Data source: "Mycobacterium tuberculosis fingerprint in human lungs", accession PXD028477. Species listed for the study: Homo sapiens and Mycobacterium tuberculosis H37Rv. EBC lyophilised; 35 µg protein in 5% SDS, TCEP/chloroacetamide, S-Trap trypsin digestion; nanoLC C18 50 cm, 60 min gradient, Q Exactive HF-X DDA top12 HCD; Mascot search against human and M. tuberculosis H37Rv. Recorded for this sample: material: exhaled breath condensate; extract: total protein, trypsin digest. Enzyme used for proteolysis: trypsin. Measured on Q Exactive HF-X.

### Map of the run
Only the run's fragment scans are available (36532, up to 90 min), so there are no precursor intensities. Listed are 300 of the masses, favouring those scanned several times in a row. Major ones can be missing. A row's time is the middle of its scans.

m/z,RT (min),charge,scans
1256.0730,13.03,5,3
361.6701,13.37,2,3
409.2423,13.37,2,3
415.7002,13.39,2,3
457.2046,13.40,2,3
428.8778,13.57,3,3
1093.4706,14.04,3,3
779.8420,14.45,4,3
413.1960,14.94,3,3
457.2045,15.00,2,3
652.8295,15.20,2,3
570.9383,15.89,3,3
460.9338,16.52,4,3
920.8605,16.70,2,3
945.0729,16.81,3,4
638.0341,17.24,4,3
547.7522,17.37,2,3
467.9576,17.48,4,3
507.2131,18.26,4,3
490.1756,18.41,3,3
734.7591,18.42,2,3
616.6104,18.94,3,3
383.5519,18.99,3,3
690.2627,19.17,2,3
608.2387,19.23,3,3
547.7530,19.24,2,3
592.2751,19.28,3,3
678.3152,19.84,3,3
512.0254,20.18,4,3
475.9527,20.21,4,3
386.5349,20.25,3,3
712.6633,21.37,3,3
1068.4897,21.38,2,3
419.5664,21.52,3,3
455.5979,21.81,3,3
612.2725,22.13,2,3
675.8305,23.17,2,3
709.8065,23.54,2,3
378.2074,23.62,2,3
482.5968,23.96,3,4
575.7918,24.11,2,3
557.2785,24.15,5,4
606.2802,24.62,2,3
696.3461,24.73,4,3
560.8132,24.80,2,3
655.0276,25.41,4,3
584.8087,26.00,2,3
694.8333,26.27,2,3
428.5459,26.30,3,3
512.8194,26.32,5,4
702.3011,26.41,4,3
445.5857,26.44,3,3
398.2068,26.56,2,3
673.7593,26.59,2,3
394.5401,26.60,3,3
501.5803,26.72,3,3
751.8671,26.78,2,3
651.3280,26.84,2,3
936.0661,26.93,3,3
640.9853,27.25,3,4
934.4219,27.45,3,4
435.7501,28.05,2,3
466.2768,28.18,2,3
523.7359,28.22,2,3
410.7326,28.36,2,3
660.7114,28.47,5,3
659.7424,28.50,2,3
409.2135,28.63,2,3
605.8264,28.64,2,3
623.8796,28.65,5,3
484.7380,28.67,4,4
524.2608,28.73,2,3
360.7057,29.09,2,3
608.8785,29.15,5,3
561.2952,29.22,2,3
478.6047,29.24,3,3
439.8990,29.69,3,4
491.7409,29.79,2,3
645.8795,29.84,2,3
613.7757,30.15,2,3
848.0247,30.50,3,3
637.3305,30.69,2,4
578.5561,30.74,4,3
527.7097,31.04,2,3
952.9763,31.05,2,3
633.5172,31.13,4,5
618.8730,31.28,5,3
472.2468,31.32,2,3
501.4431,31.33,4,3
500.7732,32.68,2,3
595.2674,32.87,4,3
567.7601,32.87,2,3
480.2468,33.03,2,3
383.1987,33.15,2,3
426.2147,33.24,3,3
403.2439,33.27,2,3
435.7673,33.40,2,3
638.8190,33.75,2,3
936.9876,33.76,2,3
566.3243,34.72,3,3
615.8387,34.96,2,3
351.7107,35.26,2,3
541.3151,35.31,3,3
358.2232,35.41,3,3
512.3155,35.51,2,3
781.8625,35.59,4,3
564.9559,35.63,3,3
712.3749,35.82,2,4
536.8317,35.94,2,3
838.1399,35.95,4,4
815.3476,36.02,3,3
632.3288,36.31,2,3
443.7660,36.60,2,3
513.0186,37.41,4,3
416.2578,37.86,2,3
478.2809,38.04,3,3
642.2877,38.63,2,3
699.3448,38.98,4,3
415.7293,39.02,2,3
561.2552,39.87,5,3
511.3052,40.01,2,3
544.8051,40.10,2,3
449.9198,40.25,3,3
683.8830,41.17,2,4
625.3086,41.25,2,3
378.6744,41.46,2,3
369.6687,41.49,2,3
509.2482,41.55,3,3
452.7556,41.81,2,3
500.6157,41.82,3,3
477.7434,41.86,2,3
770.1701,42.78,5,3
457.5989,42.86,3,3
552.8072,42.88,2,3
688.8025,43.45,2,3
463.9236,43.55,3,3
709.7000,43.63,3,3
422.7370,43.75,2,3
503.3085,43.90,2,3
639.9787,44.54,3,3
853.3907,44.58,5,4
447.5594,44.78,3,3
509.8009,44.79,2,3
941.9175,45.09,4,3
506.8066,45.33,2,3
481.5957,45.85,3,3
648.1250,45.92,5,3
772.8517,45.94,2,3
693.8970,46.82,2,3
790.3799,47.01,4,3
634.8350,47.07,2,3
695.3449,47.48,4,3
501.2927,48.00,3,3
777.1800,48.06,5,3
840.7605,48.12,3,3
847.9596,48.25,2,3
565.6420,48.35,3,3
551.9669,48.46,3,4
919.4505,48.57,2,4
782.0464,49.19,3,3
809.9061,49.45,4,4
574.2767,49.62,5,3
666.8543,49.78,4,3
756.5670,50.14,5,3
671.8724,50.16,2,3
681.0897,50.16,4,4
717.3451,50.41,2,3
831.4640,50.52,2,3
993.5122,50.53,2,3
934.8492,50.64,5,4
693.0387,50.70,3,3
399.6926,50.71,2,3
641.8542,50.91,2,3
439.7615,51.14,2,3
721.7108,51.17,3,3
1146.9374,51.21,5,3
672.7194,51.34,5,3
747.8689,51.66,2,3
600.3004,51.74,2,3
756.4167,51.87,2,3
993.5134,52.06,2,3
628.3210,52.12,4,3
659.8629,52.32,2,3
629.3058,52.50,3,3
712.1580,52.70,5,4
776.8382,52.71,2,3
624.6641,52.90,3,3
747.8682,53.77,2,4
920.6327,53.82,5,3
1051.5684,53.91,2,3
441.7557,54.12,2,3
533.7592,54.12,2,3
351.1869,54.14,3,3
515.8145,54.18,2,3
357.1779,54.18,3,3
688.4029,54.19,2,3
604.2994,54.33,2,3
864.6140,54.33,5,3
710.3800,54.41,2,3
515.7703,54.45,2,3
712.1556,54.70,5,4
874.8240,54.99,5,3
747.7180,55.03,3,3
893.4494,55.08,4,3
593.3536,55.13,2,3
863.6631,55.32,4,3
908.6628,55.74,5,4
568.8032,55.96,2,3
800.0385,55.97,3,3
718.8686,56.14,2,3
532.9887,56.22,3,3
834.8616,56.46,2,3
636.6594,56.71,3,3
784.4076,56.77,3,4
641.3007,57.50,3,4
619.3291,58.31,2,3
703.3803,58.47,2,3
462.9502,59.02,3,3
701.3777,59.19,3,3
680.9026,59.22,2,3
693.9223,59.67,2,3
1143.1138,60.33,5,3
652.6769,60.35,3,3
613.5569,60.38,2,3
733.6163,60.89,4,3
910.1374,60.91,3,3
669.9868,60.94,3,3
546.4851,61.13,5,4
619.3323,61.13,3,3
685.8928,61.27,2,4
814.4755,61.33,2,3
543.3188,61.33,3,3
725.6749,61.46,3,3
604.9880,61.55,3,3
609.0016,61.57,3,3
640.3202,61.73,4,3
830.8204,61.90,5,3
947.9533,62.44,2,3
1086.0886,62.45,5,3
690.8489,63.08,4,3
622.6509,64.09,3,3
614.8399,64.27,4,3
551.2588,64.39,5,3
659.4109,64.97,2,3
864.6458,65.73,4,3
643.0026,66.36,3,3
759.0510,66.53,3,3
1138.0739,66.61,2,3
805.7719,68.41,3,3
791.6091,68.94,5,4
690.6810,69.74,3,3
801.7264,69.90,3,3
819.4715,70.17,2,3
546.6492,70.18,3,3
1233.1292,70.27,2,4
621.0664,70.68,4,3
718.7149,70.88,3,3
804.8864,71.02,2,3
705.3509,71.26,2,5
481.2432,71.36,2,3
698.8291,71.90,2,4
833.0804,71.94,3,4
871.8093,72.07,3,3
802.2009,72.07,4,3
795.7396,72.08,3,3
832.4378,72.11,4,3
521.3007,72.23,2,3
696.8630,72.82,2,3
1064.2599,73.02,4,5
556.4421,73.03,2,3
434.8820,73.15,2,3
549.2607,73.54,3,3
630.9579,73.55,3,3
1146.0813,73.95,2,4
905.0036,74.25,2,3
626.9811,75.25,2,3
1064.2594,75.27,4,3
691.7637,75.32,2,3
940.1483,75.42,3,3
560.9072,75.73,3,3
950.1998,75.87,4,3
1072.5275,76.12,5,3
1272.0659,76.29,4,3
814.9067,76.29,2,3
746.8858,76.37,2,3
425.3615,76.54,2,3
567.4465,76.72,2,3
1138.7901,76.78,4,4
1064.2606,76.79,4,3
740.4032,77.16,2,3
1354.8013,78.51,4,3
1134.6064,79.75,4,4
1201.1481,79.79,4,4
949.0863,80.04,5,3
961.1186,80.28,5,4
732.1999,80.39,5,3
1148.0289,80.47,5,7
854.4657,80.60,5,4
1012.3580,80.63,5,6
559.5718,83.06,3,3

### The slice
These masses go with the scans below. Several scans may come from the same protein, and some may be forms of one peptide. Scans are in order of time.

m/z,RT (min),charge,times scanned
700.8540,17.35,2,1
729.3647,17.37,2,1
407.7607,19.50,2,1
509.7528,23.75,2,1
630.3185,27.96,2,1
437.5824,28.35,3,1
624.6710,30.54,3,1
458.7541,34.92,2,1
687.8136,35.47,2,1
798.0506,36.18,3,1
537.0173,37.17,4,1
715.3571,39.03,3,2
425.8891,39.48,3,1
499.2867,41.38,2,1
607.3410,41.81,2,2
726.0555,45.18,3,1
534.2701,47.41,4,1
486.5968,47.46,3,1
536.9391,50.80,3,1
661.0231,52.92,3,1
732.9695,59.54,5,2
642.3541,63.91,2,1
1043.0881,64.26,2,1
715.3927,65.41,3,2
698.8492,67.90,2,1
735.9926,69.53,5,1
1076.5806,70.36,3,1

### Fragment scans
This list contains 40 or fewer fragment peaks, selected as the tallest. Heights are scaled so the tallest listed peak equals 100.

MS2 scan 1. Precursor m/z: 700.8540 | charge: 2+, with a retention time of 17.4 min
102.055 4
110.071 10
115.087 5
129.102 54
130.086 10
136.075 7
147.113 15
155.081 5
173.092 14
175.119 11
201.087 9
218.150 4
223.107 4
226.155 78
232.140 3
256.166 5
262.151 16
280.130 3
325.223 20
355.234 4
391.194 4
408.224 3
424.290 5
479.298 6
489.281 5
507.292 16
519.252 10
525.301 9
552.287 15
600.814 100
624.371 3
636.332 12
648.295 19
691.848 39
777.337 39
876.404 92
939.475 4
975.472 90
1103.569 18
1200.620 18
Peptide matches:
1. EAPKVVEEQESR | 99%
Fragment ions:
y1 175.119
y2 262.151
y3 391.194
y4 519.252
y5 648.295
y6 777.337
y7 876.404
y8 975.472
y9 1103.569
y9(2+) 552.287
y10 1200.620
y10(2+) 600.814
y11(2+) 636.332
b2 201.087
b5 525.301
b6 624.371
b3-18 280.130
b4-18 408.224
b5-18 507.292
a1 102.055
a2 173.092
prec-18(2+) 691.848
internal-PK 226.155
internal-PKV 325.223
internal-PKVV 424.290

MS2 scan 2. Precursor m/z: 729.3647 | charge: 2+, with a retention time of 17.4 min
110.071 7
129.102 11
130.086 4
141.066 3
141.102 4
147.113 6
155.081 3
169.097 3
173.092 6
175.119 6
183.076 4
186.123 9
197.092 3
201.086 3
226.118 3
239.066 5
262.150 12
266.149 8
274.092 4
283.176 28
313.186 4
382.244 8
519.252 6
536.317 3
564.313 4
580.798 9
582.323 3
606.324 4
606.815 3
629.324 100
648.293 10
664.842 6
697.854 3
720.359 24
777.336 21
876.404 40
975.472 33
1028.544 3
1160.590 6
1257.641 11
Against scan 1, the neutral mass is about 57.02 Da heavier. Recurring here: scan 1's b2, y1, y2, y4, y5, y6, y7 and y8. Shifted by that mass, divided by the ion's charge: that scan's b5 to 582.323, y9 to 1160.590, y9(2+) to 580.798, y10 to 1257.641, y10(2+) to 629.324.
Peptide matches:
1. EAPK(+57.02)VVEEQESR | 90%
Fragment ions:
y1 175.119
y2 262.150
y4 519.252
y5 648.293
y6 777.336
y7 876.404
y8 975.472
y9 1160.590
y9(2+) 580.798
y10 1257.641
y10(2+) 629.324
y11(2+) 664.842
b2 201.086
b5 582.323
b2-18 183.076
b5-18 564.313
a2 173.092
prec-18(2+) 720.359
internal-AP-28 141.102
internal-AP 169.097
internal-PK(+57.02) 283.176
internal-PK(+57.02)V 382.244

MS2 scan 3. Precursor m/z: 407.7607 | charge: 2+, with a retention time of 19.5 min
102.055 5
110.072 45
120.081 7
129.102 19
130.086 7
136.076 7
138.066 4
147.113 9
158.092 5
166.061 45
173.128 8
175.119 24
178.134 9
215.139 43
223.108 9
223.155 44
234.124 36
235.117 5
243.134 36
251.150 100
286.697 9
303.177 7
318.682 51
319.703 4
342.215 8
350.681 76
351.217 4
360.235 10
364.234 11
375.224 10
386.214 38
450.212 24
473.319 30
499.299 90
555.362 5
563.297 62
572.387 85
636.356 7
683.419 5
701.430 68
Peptide matches:
1. LEVIKGR | 85%
Fragment ions:
y1 175.119
y3 360.235
y4 473.319
y5 572.387
y5(2+) 286.697
y6 701.430
y6(2+) 351.217
b2 243.134
y1-17 158.092
y5-17 555.362
y6-18 683.419
y6-18(2+) 342.215
a2 215.139
imm. E 102.055

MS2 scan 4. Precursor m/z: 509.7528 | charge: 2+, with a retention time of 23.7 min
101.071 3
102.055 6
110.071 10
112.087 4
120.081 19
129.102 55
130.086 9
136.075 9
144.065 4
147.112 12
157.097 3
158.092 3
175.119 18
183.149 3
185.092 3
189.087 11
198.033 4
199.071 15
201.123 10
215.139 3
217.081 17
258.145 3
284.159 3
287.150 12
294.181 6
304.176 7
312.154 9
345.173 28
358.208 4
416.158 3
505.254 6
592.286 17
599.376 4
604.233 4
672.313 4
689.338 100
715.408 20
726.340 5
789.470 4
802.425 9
Peptide matches:
1. DTLPSC(+57.02)AVR | 95%
Fragment ions:
y1 175.119
y4 505.254
y5 592.286
y6 689.338
y6(2+) 345.173
y7 802.425
b2 217.081
y1-17 158.092
y6-17 672.313
b2-18 199.071
b3-18 312.154
a2 189.087
internal-PS-28 157.097
internal-PS 185.092
internal-TL 215.139
internal-PSC(+57.02)A 416.158
imm. R-17 112.087

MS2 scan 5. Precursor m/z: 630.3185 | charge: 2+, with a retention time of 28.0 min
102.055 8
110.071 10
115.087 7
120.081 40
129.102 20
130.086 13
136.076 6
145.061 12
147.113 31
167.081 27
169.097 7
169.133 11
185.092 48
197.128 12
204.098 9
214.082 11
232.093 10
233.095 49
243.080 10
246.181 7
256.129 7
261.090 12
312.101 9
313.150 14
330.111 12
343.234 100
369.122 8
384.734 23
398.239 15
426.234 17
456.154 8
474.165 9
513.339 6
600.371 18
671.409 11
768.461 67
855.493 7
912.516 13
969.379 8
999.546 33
Peptide matches:
1. EMSGSPASGIPVK | 99%
Fragment ions:
y1 147.113
y2 246.181
y3 343.234
y5 513.339
y6 600.371
y7 671.409
y8 768.461
y8(2+) 384.734
y9 855.493
y10 912.516
y11 999.546
b2 261.090
y1-18 129.102
y1-17 130.086
b2-18 243.080
b3-18 330.111
b5-18 474.165
a1 102.055
a2 233.095
internal-SG 145.061
internal-SP-18 167.081
internal-PA 169.097
internal-PV-28 169.133
internal-SP 185.092
internal-PV 197.128
internal-SGS-18 214.082
internal-SGS 232.093
internal-SPA 256.129
internal-GSPA 313.150
internal-PASGI 426.234

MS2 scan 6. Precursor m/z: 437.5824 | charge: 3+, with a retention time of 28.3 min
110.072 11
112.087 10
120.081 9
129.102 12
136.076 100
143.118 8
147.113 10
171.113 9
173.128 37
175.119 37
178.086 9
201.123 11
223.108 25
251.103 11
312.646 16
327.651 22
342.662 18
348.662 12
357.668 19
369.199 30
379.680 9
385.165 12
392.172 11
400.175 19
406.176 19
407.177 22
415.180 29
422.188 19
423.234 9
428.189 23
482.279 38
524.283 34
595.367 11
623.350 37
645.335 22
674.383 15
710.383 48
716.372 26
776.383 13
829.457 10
Peptide matches:
1. LRPDYALLGHR | 99%
Fragment ions:
y1 175.119
y3 369.199
y5 595.367
b5 645.335
b6 716.372
b7 829.457
imm. H 110.072
imm. R-17 112.087
imm. Y 136.076

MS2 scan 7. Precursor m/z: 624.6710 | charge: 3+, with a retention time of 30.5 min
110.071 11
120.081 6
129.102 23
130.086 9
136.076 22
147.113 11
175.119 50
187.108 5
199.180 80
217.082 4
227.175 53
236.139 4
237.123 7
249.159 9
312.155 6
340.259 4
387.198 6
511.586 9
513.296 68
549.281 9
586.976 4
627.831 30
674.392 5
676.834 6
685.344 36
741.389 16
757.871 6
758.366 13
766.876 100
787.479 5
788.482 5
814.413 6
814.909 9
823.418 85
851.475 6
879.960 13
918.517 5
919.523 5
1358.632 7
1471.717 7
Peptide matches:
1. LLIYDNN(+0.98)KRPSGIPDR | 90%
2. LLIYDN(+0.98)NKRPSGIPDR | 10%
Fragment ions for the leading candidate:
y1 175.119
y3 387.198
y7 741.389
y9(2+) 513.296
y11(2+) 627.831
y12(2+) 685.344
y13(2+) 766.876
y13(3+) 511.586
y14(2+) 823.418
y14(3+) 549.281
y15(2+) 879.960
y15(3+) 586.976
b2 227.175
b3 340.259
y12-17(2+) 676.834
y13-18(2+) 757.871
y13-17(2+) 758.366
y14-18(2+) 814.413
y14-17(2+) 814.909
a2 199.180
imm. Y 136.076

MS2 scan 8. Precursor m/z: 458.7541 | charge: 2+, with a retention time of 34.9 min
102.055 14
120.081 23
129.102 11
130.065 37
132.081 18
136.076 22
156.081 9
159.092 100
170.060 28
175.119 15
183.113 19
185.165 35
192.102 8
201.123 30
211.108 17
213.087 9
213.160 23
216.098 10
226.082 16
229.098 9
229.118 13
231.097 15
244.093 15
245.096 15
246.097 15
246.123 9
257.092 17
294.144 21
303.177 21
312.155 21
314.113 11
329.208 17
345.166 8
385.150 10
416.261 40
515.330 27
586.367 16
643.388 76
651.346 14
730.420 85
Peptide matches:
1. WSGAVLAGR | 99%
Fragment ions:
y1 175.119
y3 303.177
y4 416.261
y5 515.330
y6 586.367
y7 643.388
y8 730.420
a2 246.123
internal-VL-28 185.165
internal-VL 213.160
internal-SGA 216.098
imm. W 159.092

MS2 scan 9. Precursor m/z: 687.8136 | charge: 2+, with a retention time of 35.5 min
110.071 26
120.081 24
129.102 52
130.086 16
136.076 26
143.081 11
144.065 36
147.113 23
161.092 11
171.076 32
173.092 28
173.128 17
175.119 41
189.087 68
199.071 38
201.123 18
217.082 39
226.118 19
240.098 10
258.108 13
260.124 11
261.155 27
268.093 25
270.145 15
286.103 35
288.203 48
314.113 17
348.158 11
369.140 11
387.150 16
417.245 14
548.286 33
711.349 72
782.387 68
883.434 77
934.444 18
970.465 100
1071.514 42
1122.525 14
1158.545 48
Peptide matches:
1. DTSTSTAYMELR | 99%
Fragment ions:
y1 175.119
y2 288.203
y3 417.245
y4 548.286
y5 711.349
y6 782.387
y7 883.434
y8 970.465
y9 1071.514
y10 1158.545
b2 217.082
b2-18 199.071
b3-18 286.103
b4-18 387.150
a2 189.087
internal-TA 173.092
internal-STA 260.124
imm. Y 136.076

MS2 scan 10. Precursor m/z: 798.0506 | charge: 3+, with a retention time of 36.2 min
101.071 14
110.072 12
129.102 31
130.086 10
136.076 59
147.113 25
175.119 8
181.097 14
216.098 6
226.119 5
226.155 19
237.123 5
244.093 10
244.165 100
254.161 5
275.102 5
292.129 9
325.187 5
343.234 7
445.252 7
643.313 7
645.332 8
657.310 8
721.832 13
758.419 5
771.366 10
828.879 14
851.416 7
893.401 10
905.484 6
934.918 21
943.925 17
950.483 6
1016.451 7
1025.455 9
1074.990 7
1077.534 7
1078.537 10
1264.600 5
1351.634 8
Peptide matches: unassigned

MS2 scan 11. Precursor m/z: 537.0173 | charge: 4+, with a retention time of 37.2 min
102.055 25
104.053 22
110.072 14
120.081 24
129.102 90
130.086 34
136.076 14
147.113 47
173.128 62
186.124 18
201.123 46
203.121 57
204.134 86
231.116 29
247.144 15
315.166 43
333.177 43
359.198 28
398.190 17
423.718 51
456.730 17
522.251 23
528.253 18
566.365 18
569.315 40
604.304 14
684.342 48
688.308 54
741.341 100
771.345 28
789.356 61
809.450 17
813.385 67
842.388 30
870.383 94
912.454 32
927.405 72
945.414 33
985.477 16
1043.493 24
Peptide matches:
1. MRPSTDTITVMVEN(+0.98)SHGLR | 90%
Fragment ions:
y5 569.315
y6 684.342
y7 813.385
y8 912.454
y8(2+) 456.730
y9 1043.493
y9(2+) 522.251
b6 688.308
b7 789.356
y7-18(2+) 398.190
b7-18 771.345
b9-18 985.477
imm. E 102.055
imm. M 104.053
imm. H 110.072

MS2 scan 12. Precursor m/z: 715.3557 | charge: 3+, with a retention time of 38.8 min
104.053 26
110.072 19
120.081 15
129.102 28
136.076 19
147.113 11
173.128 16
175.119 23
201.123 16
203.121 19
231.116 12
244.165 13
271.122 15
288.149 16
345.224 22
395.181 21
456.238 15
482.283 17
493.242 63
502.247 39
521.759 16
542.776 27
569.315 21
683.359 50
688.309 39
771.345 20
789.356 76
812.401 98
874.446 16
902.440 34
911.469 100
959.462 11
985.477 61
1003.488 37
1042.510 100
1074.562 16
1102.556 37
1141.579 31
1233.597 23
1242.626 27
Against scan 11, the neutral mass is about 0.99 Da lighter. Recurring here: scan 11's b6, b7 and y5. Shifted by that mass, divided by the ion's charge: that scan's y6 to 683.359, y7 to 812.401, y8 to 911.469, y8(2+) to 456.238, y9 to 1042.510.
Peptide matches:
1. MRPSTDTITVMVENSHGLR | 99%
Fragment ions:
y1 175.119
y3 345.224
y4 482.283
y5 569.315
y6 683.359
y7 812.401
y8 911.469
y8(2+) 456.238
y9 1042.510
y9(2+) 521.759
y10 1141.579
y11 1242.626
b2 288.149
b6 688.309
b7 789.356
b7(2+) 395.181
b8 902.440
b9 1003.488
b9(2+) 502.247
b10 1102.556
b11 1233.597
b18(2+) 985.477
b2-17 271.122
b7-18 771.345
b9-18(2+) 493.242
b10-18(2+) 542.776
a8 874.446
a10 1074.562
internal-TV-28 173.128
internal-TV 201.123
internal-VM-28 203.121
internal-VM 231.116
imm. M 104.053
imm. H 110.072

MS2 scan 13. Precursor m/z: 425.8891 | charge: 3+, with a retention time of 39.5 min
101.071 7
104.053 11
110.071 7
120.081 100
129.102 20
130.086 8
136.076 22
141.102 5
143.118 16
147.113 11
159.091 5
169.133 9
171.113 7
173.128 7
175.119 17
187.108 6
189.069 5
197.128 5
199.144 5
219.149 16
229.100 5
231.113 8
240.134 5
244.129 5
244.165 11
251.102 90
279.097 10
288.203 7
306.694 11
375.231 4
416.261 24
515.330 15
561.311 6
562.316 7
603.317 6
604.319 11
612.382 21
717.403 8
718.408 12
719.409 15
Peptide matches:
1. GLC(+119.00)VATPVQLR | 85%
Fragment ions:
y1 175.119
y2 288.203
y3 416.261
y4 515.330
y5 612.382
y5(2+) 306.694
b2 171.113
a2 143.118
imm. Q 101.071

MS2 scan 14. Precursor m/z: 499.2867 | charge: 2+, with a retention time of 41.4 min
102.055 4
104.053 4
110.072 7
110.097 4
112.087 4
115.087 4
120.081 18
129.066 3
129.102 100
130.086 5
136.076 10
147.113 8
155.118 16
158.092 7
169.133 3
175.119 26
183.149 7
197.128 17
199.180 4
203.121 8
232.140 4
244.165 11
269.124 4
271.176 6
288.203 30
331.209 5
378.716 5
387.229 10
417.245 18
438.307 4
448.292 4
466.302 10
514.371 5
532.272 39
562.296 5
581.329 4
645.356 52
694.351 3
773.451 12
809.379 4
Peptide matches:
1. (-17.03)-QIKIDEIR | 60%
2. (-17.03)-QKIIDEIR | 15%
Fragment ions for the leading candidate:
y1 175.119
y2 288.203
y3 417.245
y4 532.272
y5 645.356
y6 773.451
y6(2+) 387.229
b4 466.302
b5 581.329
y1-17 158.092
y2-17 271.176
y6-17(2+) 378.716
b4-18 448.292
a2 197.128
a4 438.307
imm. E 102.055
imm. R-17 112.087

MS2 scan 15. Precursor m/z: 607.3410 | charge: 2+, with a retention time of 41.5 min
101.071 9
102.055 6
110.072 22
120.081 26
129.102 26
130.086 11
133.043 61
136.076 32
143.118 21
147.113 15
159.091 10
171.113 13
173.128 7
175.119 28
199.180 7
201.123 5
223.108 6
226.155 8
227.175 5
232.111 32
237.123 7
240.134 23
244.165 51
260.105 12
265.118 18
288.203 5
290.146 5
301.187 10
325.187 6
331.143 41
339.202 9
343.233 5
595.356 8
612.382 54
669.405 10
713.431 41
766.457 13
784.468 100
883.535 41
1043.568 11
Compared with scan 13, this peptide measures about 61.98 Da lighter. Shared peaks include scan 13's b2, y1, y2 and y5.
Peptide matches:
1. GLC(+57.02)VATPVQLR | 99%
Fragment ions:
y1 175.119
y2 288.203
y5 612.382
y6 713.431
y7 784.468
y8 883.535
y9 1043.568
b2 171.113
b3 331.143
y5-17 595.356
y7-18 766.457
a2 143.118
internal-C(+57.02)V-28 232.111
internal-C(+57.02)V 260.105
internal-PVQ 325.187
imm. Q 101.071
imm. C(cam) 133.043

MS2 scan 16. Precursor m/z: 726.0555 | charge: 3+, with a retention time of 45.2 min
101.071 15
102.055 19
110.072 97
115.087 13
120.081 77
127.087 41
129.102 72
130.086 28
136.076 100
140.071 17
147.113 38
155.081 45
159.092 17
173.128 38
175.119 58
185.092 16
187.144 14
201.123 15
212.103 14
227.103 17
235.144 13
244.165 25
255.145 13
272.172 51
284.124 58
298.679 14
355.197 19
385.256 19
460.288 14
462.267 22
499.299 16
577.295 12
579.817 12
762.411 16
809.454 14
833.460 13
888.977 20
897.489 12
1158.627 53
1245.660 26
Peptide matches:
1. GPEVQLVAHSPWLK(+57.02)DSLSR | 90%
Fragment ions:
y1 175.119
y4 462.267
y5 577.295
y6 762.411
y9 1158.627
y9(2+) 579.817
y10 1245.660
y14(2+) 833.460
y15(2+) 897.489
b2 155.081
b3 284.124
y15-17(2+) 888.977
a2 127.087
internal-SL-28 173.128
internal-SP 185.092
internal-SL 201.123
internal-PE 227.103
imm. Q 101.071
imm. E 102.055
imm. H 110.072
imm. W 159.092

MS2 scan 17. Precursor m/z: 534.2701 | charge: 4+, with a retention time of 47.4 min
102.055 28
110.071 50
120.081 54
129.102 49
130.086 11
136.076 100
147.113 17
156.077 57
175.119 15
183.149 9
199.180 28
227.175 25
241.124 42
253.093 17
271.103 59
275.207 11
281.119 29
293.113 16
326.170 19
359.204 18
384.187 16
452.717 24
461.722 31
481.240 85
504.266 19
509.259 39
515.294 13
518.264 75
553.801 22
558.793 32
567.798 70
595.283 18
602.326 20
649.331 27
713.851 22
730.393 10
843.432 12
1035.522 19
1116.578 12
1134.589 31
Peptide matches:
1. EGAIHREELVYELNPLDH | 99%
Fragment ions:
y1 156.077
y2 271.103
y3 384.187
y4 481.240
y4(2+) 241.124
y5 595.283
b8(2+) 461.722
b9 1035.522
b9(2+) 518.264
b10 1134.589
b10(2+) 567.798
b11(2+) 649.331
b12(2+) 713.851
y2-18 253.093
b8-18(2+) 452.717
b9-18(2+) 509.259
b10-18 1116.578
b10-18(2+) 558.793
a1 102.055
internal-YE 293.113
internal-PLD 326.170
imm. H 110.071
imm. Y 136.076

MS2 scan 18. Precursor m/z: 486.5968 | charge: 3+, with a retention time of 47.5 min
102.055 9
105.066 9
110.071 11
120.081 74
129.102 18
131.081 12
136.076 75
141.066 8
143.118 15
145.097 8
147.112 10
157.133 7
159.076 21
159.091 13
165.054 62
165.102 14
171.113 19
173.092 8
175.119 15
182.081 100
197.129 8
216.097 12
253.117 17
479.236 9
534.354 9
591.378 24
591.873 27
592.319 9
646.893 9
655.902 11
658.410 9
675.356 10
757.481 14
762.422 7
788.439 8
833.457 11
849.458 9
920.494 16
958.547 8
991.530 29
Peptide matches:
1. ASAGLLGAHAAAITAY | 90%
Fragment ions:
y1 182.081
y2 253.117
b2 159.076
b10 849.458
b11 920.494
b12 991.530
b2-18 141.066
a2 131.081
internal-SAG 216.097
imm. H 110.071
imm. Y 136.076

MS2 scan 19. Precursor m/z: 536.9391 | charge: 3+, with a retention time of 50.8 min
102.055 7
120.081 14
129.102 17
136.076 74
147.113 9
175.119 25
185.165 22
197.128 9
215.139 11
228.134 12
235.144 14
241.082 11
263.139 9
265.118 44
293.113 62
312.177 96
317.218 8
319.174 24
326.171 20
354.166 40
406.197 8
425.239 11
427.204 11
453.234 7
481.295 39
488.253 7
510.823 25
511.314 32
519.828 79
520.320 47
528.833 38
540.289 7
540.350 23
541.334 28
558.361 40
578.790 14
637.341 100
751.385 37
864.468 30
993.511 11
Peptide matches:
1. EE(-18.01)LVYELNPLDHR | 40%
2. E(-18.01)ELVYELNPLDHR | 40%
Fragment ions for the leading candidate:
y1 175.119
y2 312.177
y3 427.204
y4 540.289
y5 637.341
y5(2+) 319.174
y6 751.385
y7 864.468
y8 993.511
y9(2+) 578.790
b2 241.082
b3 354.166
b4 453.234
y8-18(2+) 488.253
a1 102.055
a3 326.171
a4 425.239
internal-LN 228.134
internal-VY-28 235.144
internal-VY 263.139
internal-YE-28 265.118
internal-YE 293.113
internal-YEL 406.197
imm. Y 136.076

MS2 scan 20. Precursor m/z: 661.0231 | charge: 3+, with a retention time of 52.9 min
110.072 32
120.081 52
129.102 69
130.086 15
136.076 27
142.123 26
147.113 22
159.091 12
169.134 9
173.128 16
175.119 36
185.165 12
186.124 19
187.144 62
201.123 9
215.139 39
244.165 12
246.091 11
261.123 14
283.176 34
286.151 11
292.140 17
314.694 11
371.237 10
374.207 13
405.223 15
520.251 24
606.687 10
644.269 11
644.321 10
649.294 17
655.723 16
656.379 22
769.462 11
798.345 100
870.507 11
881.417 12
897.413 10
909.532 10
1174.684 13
Peptide matches:
1. ITPGKPYILTVPGHLDEM | 85%
Fragment ions:
y5 644.269
y7 798.345
y8 897.413
b2 215.139
b8 870.507
a2 187.144
internal-PGK 283.176
internal-PGH 292.140
internal-PYI 374.207
internal-PGHL 405.223
internal-PGHLD 520.251
internal-PGHLDE 649.294
internal-PGKPYI 656.379
imm. H 110.072
imm. Y 136.076

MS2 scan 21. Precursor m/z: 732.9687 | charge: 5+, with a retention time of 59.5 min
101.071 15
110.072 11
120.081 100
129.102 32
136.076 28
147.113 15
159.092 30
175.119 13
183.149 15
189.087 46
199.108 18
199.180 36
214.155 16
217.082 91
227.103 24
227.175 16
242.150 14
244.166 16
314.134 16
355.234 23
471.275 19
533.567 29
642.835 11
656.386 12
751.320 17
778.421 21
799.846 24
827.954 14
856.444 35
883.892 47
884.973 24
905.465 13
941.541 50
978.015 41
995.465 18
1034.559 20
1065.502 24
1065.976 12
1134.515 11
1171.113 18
Peptide matches:
1. LLQLPLGFLYVHHTYVPAPPCTDFTRCAANM(+15.99)R | 60%
Fragment ions:
y1 175.119
y13(2+) 751.320
y14(2+) 799.846
y14(3+) 533.567
y16(2+) 883.892
b2 227.175
b3 355.234
a2 199.180
imm. Q 101.071
imm. H 110.072
imm. F 120.081
imm. Y 136.076

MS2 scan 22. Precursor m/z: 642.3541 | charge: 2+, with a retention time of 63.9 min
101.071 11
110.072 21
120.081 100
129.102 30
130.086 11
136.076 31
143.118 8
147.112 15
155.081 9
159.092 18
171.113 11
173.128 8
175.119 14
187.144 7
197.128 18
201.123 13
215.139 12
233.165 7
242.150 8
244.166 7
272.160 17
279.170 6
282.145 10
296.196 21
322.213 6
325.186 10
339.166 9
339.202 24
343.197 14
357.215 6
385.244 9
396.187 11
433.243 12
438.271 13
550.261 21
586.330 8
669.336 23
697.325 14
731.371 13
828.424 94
Peptide matches:
1. LTVAAPPSGGPGFL | 90%
Fragment ions:
y2 279.170
y4 433.243
y8 731.371
y9 828.424
b2 215.139
b4 385.244
b2-18 197.128
b3-18 296.196
b5-18 438.271
a2 187.144
internal-VA-28 143.118
internal-GP 155.081
internal-VA 171.113
internal-TV-28 173.128
internal-TV 201.123
internal-VAA 242.150
internal-TVA 272.160
internal-PPS 282.145
internal-PPSG 339.166
internal-VAAP 339.202
internal-TVAA 343.197
internal-PPSGG 396.187
imm. F 120.081

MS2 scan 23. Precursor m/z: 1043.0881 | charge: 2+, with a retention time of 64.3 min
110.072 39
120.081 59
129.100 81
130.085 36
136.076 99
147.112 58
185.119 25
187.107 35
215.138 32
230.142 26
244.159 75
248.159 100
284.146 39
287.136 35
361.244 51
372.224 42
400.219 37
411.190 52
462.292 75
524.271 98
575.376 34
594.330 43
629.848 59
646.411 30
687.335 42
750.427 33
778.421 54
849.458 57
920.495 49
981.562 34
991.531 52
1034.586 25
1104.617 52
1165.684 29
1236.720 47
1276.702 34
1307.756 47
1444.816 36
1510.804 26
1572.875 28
Compared with scan 18, the neutral mass is about 627.39 Da heavier. Recurring here: scan 18's b10, b11 and b12.
Peptide matches:
1. ASAGLLGAHAAAITAYALTLTK | 99%
Fragment ions:
y1 147.112
y2 248.159
y3 361.244
y4 462.292
y5 575.376
y6 646.411
y9 981.562
y11 1165.684
y12 1236.720
y13 1307.756
y14 1444.816
y16 1572.875
b4 287.136
b5 400.219
b9 778.421
b10 849.458
b11 920.495
b12 991.531
b13 1104.617
b15 1276.702
b17 1510.804
y1-17 130.085
b14-18(2+) 594.330
b15-18(2+) 629.848
a5 372.224
a9 750.427
internal-IT 215.138
imm. H 110.072
imm. Y 136.076

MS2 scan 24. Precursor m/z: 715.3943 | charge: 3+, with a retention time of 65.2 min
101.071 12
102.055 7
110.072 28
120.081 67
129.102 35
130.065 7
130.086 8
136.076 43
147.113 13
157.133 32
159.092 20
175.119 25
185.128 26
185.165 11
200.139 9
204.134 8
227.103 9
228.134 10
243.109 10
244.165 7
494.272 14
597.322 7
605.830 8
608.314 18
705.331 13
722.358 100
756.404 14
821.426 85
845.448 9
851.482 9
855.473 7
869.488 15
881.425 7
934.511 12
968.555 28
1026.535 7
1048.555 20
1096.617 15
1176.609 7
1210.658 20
Peptide matches:
1. LAGYLHTLVQNLVNNGYVR | 99%
Fragment ions:
y1 175.119
y4 494.272
y5 608.314
y6 722.358
y7 821.426
y8 934.511
y9 1048.555
y10 1176.609
b2 185.128
b7 756.404
b8 869.488
b9 968.555
b10 1096.617
b11 1210.658
b11(2+) 605.830
y6-17 705.331
b8-18 851.482
b11-17(2+) 597.322
a2 157.133
internal-VQ-28 200.139
internal-VQ 228.134
internal-QN 243.109
imm. Q 101.071
imm. H 110.072
imm. Y 136.076

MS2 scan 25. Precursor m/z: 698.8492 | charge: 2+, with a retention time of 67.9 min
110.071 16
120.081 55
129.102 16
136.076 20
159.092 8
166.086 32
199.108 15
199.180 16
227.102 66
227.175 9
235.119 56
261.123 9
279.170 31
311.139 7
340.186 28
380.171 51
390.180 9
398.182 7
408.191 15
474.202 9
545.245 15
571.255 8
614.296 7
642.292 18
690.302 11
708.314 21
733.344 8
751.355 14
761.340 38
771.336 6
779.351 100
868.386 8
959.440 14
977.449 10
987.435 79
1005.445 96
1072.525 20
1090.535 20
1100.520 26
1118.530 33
Peptide matches: unidentified

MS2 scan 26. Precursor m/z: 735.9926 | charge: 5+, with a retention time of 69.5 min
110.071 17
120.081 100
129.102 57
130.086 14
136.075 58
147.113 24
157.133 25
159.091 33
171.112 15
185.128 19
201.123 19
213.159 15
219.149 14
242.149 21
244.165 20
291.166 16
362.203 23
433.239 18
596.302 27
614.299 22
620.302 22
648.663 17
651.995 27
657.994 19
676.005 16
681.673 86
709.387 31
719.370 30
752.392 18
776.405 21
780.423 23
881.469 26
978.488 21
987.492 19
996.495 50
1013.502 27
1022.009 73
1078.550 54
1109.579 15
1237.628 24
Peptide matches:
1. QYRN(+0.98)GESVKLHLETDSLALVALGALDTALYAAGSK | 85%
Fragment ions:
y1 147.113
y3 291.166
y4 362.203
y5 433.239
y6 596.302
y7 709.387
y8 780.423
y9 881.469
y10 996.495
y11 1109.579
y13 1237.628
b16(3+) 620.302
b17(3+) 657.994
b18(2+) 1022.009
b18(3+) 681.673
b19(2+) 1078.550
b19(3+) 719.370
b20(3+) 752.392
y1-18 129.102
y1-17 130.086
y10-18 978.488
b18-17(2+) 1013.502
internal-LA-28 157.133
internal-VA 171.112
internal-LA 185.128
internal-SL 201.123
internal-LV 213.159
internal-ALG 242.149
imm. H 110.071
imm. Y 136.075

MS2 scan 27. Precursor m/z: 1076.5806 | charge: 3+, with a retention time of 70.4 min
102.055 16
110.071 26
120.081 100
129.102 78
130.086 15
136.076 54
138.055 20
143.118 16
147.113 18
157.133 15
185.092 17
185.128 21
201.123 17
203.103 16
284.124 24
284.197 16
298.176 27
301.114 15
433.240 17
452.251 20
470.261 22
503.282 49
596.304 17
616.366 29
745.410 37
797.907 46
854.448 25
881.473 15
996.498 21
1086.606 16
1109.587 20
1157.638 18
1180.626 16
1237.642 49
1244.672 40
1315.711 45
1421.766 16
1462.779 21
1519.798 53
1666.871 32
Against scan 26, this peptide measures about 448.21 Da lighter. Recurring here: that scan's y1, y5, y6, y9, y10, y11 and y13. Moved by the same mass, divided by the ion's charge: scan 26's b18(2+) to 797.907 (b15(2+) here), b19(2+) to 854.448 (b16(2+) here).
Peptide matches:
1. NGESVKLHLETDSLALVALGALDTALYAAGSK | 90%
Fragment ions:
y1 147.113
y5 433.240
y6 596.304
y9 881.473
y10 996.498
y11 1109.587
y12 1180.626
y13 1237.642
y15 1421.766
b3 301.114
b15(2+) 797.907
b16(2+) 854.448
y1-18 129.102
y1-17 130.086
internal-ALV 284.197
imm. E 102.055
imm. H 110.071
imm. Y 136.076
Likely also present: TTLTAFGFASADLIEIGLEGK (2+), giving b2 203.103, y5 503.282, y6 616.366, y7 745.410, y10 1086.606, y11 1157.638, y12 1244.672, y13 1315.711, y14 1462.779, y15 1519.798, y16 1666.871

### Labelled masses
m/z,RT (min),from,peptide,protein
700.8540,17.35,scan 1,EAPKVVEEQESR,C4B (or a close relative)
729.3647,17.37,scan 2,EAPK(+57.02)VVEEQESR,C4B (or a close relative)
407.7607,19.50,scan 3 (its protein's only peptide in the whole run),LEVIKGR,IQCA1 (rests on one peptide)
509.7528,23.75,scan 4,DTLPSC(+57.02)AVR,PGLYRP2
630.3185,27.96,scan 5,EMSGSPASGIPVK,C4B (or a close relative)
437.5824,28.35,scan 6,LRPDYALLGHR,PGLYRP2
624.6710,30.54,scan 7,LLIYDNN(+0.98)KRPSGIPDR (site uncertain),IGLV1-51
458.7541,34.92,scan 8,WSGAVLAGR,A1BG
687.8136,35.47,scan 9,DTSTSTAYMELR,IGHV1-18
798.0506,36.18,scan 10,unknown,-
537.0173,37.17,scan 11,MRPSTDTITVMVEN(+0.98)SHGLR,C4B (or a close relative)
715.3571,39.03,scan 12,MRPSTDTITVMVENSHGLR,C4B (or a close relative)
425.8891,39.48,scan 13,GLC(+119.00)VATPVQLR,C4B (or a close relative)
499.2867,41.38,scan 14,(-17.03)-QIKIDEIR (uncertain),-
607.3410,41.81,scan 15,GLC(+57.02)VATPVQLR,C4B (or a close relative)
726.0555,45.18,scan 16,GPEVQLVAHSPWLK(+57.02)DSLSR,C4B (or a close relative)
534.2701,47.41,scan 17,EGAIHREELVYELNPLDH,C4B (or a close relative)
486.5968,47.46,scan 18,ASAGLLGAHAAAITAY,C4B (or a close relative)
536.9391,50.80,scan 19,EE(-18.01)LVYELNPLDHR (site uncertain),C4B (or a close relative)
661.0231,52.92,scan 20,ITPGKPYILTVPGHLDEM,C4B (or a close relative)
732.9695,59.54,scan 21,LLQLPLGFLYVHHTYVPAPPCTDFTRCAANM(+15.99)R (uncertain),"PGLYRP2, if the peptide is right"
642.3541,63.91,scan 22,LTVAAPPSGGPGFL,C4B (or a close relative)
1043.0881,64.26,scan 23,ASAGLLGAHAAAITAYALTLTK,C4B (or a close relative)
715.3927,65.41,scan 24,LAGYLHTLVQNLVNNGYVR,LCAT
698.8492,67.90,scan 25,unknown,-
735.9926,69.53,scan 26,QYRN(+0.98)GESVKLHLETDSLALVALGALDTALYAAGSK,C4B (or a close relative)
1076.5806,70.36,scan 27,NGESVKLHLETDSLALVALGALDTALYAAGSK,C4B (or a close relative)

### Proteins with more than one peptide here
- Scans 1, 2, 5, 11, 12, 13, 15, 16, 17, 18, 19, 20, 22, 23, 26 and 27: 13 peptides of Complement C4-B (C4B, P0C0L5). These scans cover residues 105-123, 167-185, 245-262, 392-404, 460-473, 580-614, 818-828, 936-954, 1183-1204 and 1454-1465 of its 1744 residues. Each could also come from a close relative.
- Scans 4 and 6: 2 peptides of N-acetylmuramoyl-L-alanine amidase (PGLYRP2, Q96PD5). These scans cover residues 501-509 and 513-523 of its 576 residues. Scan 21 may belong here too.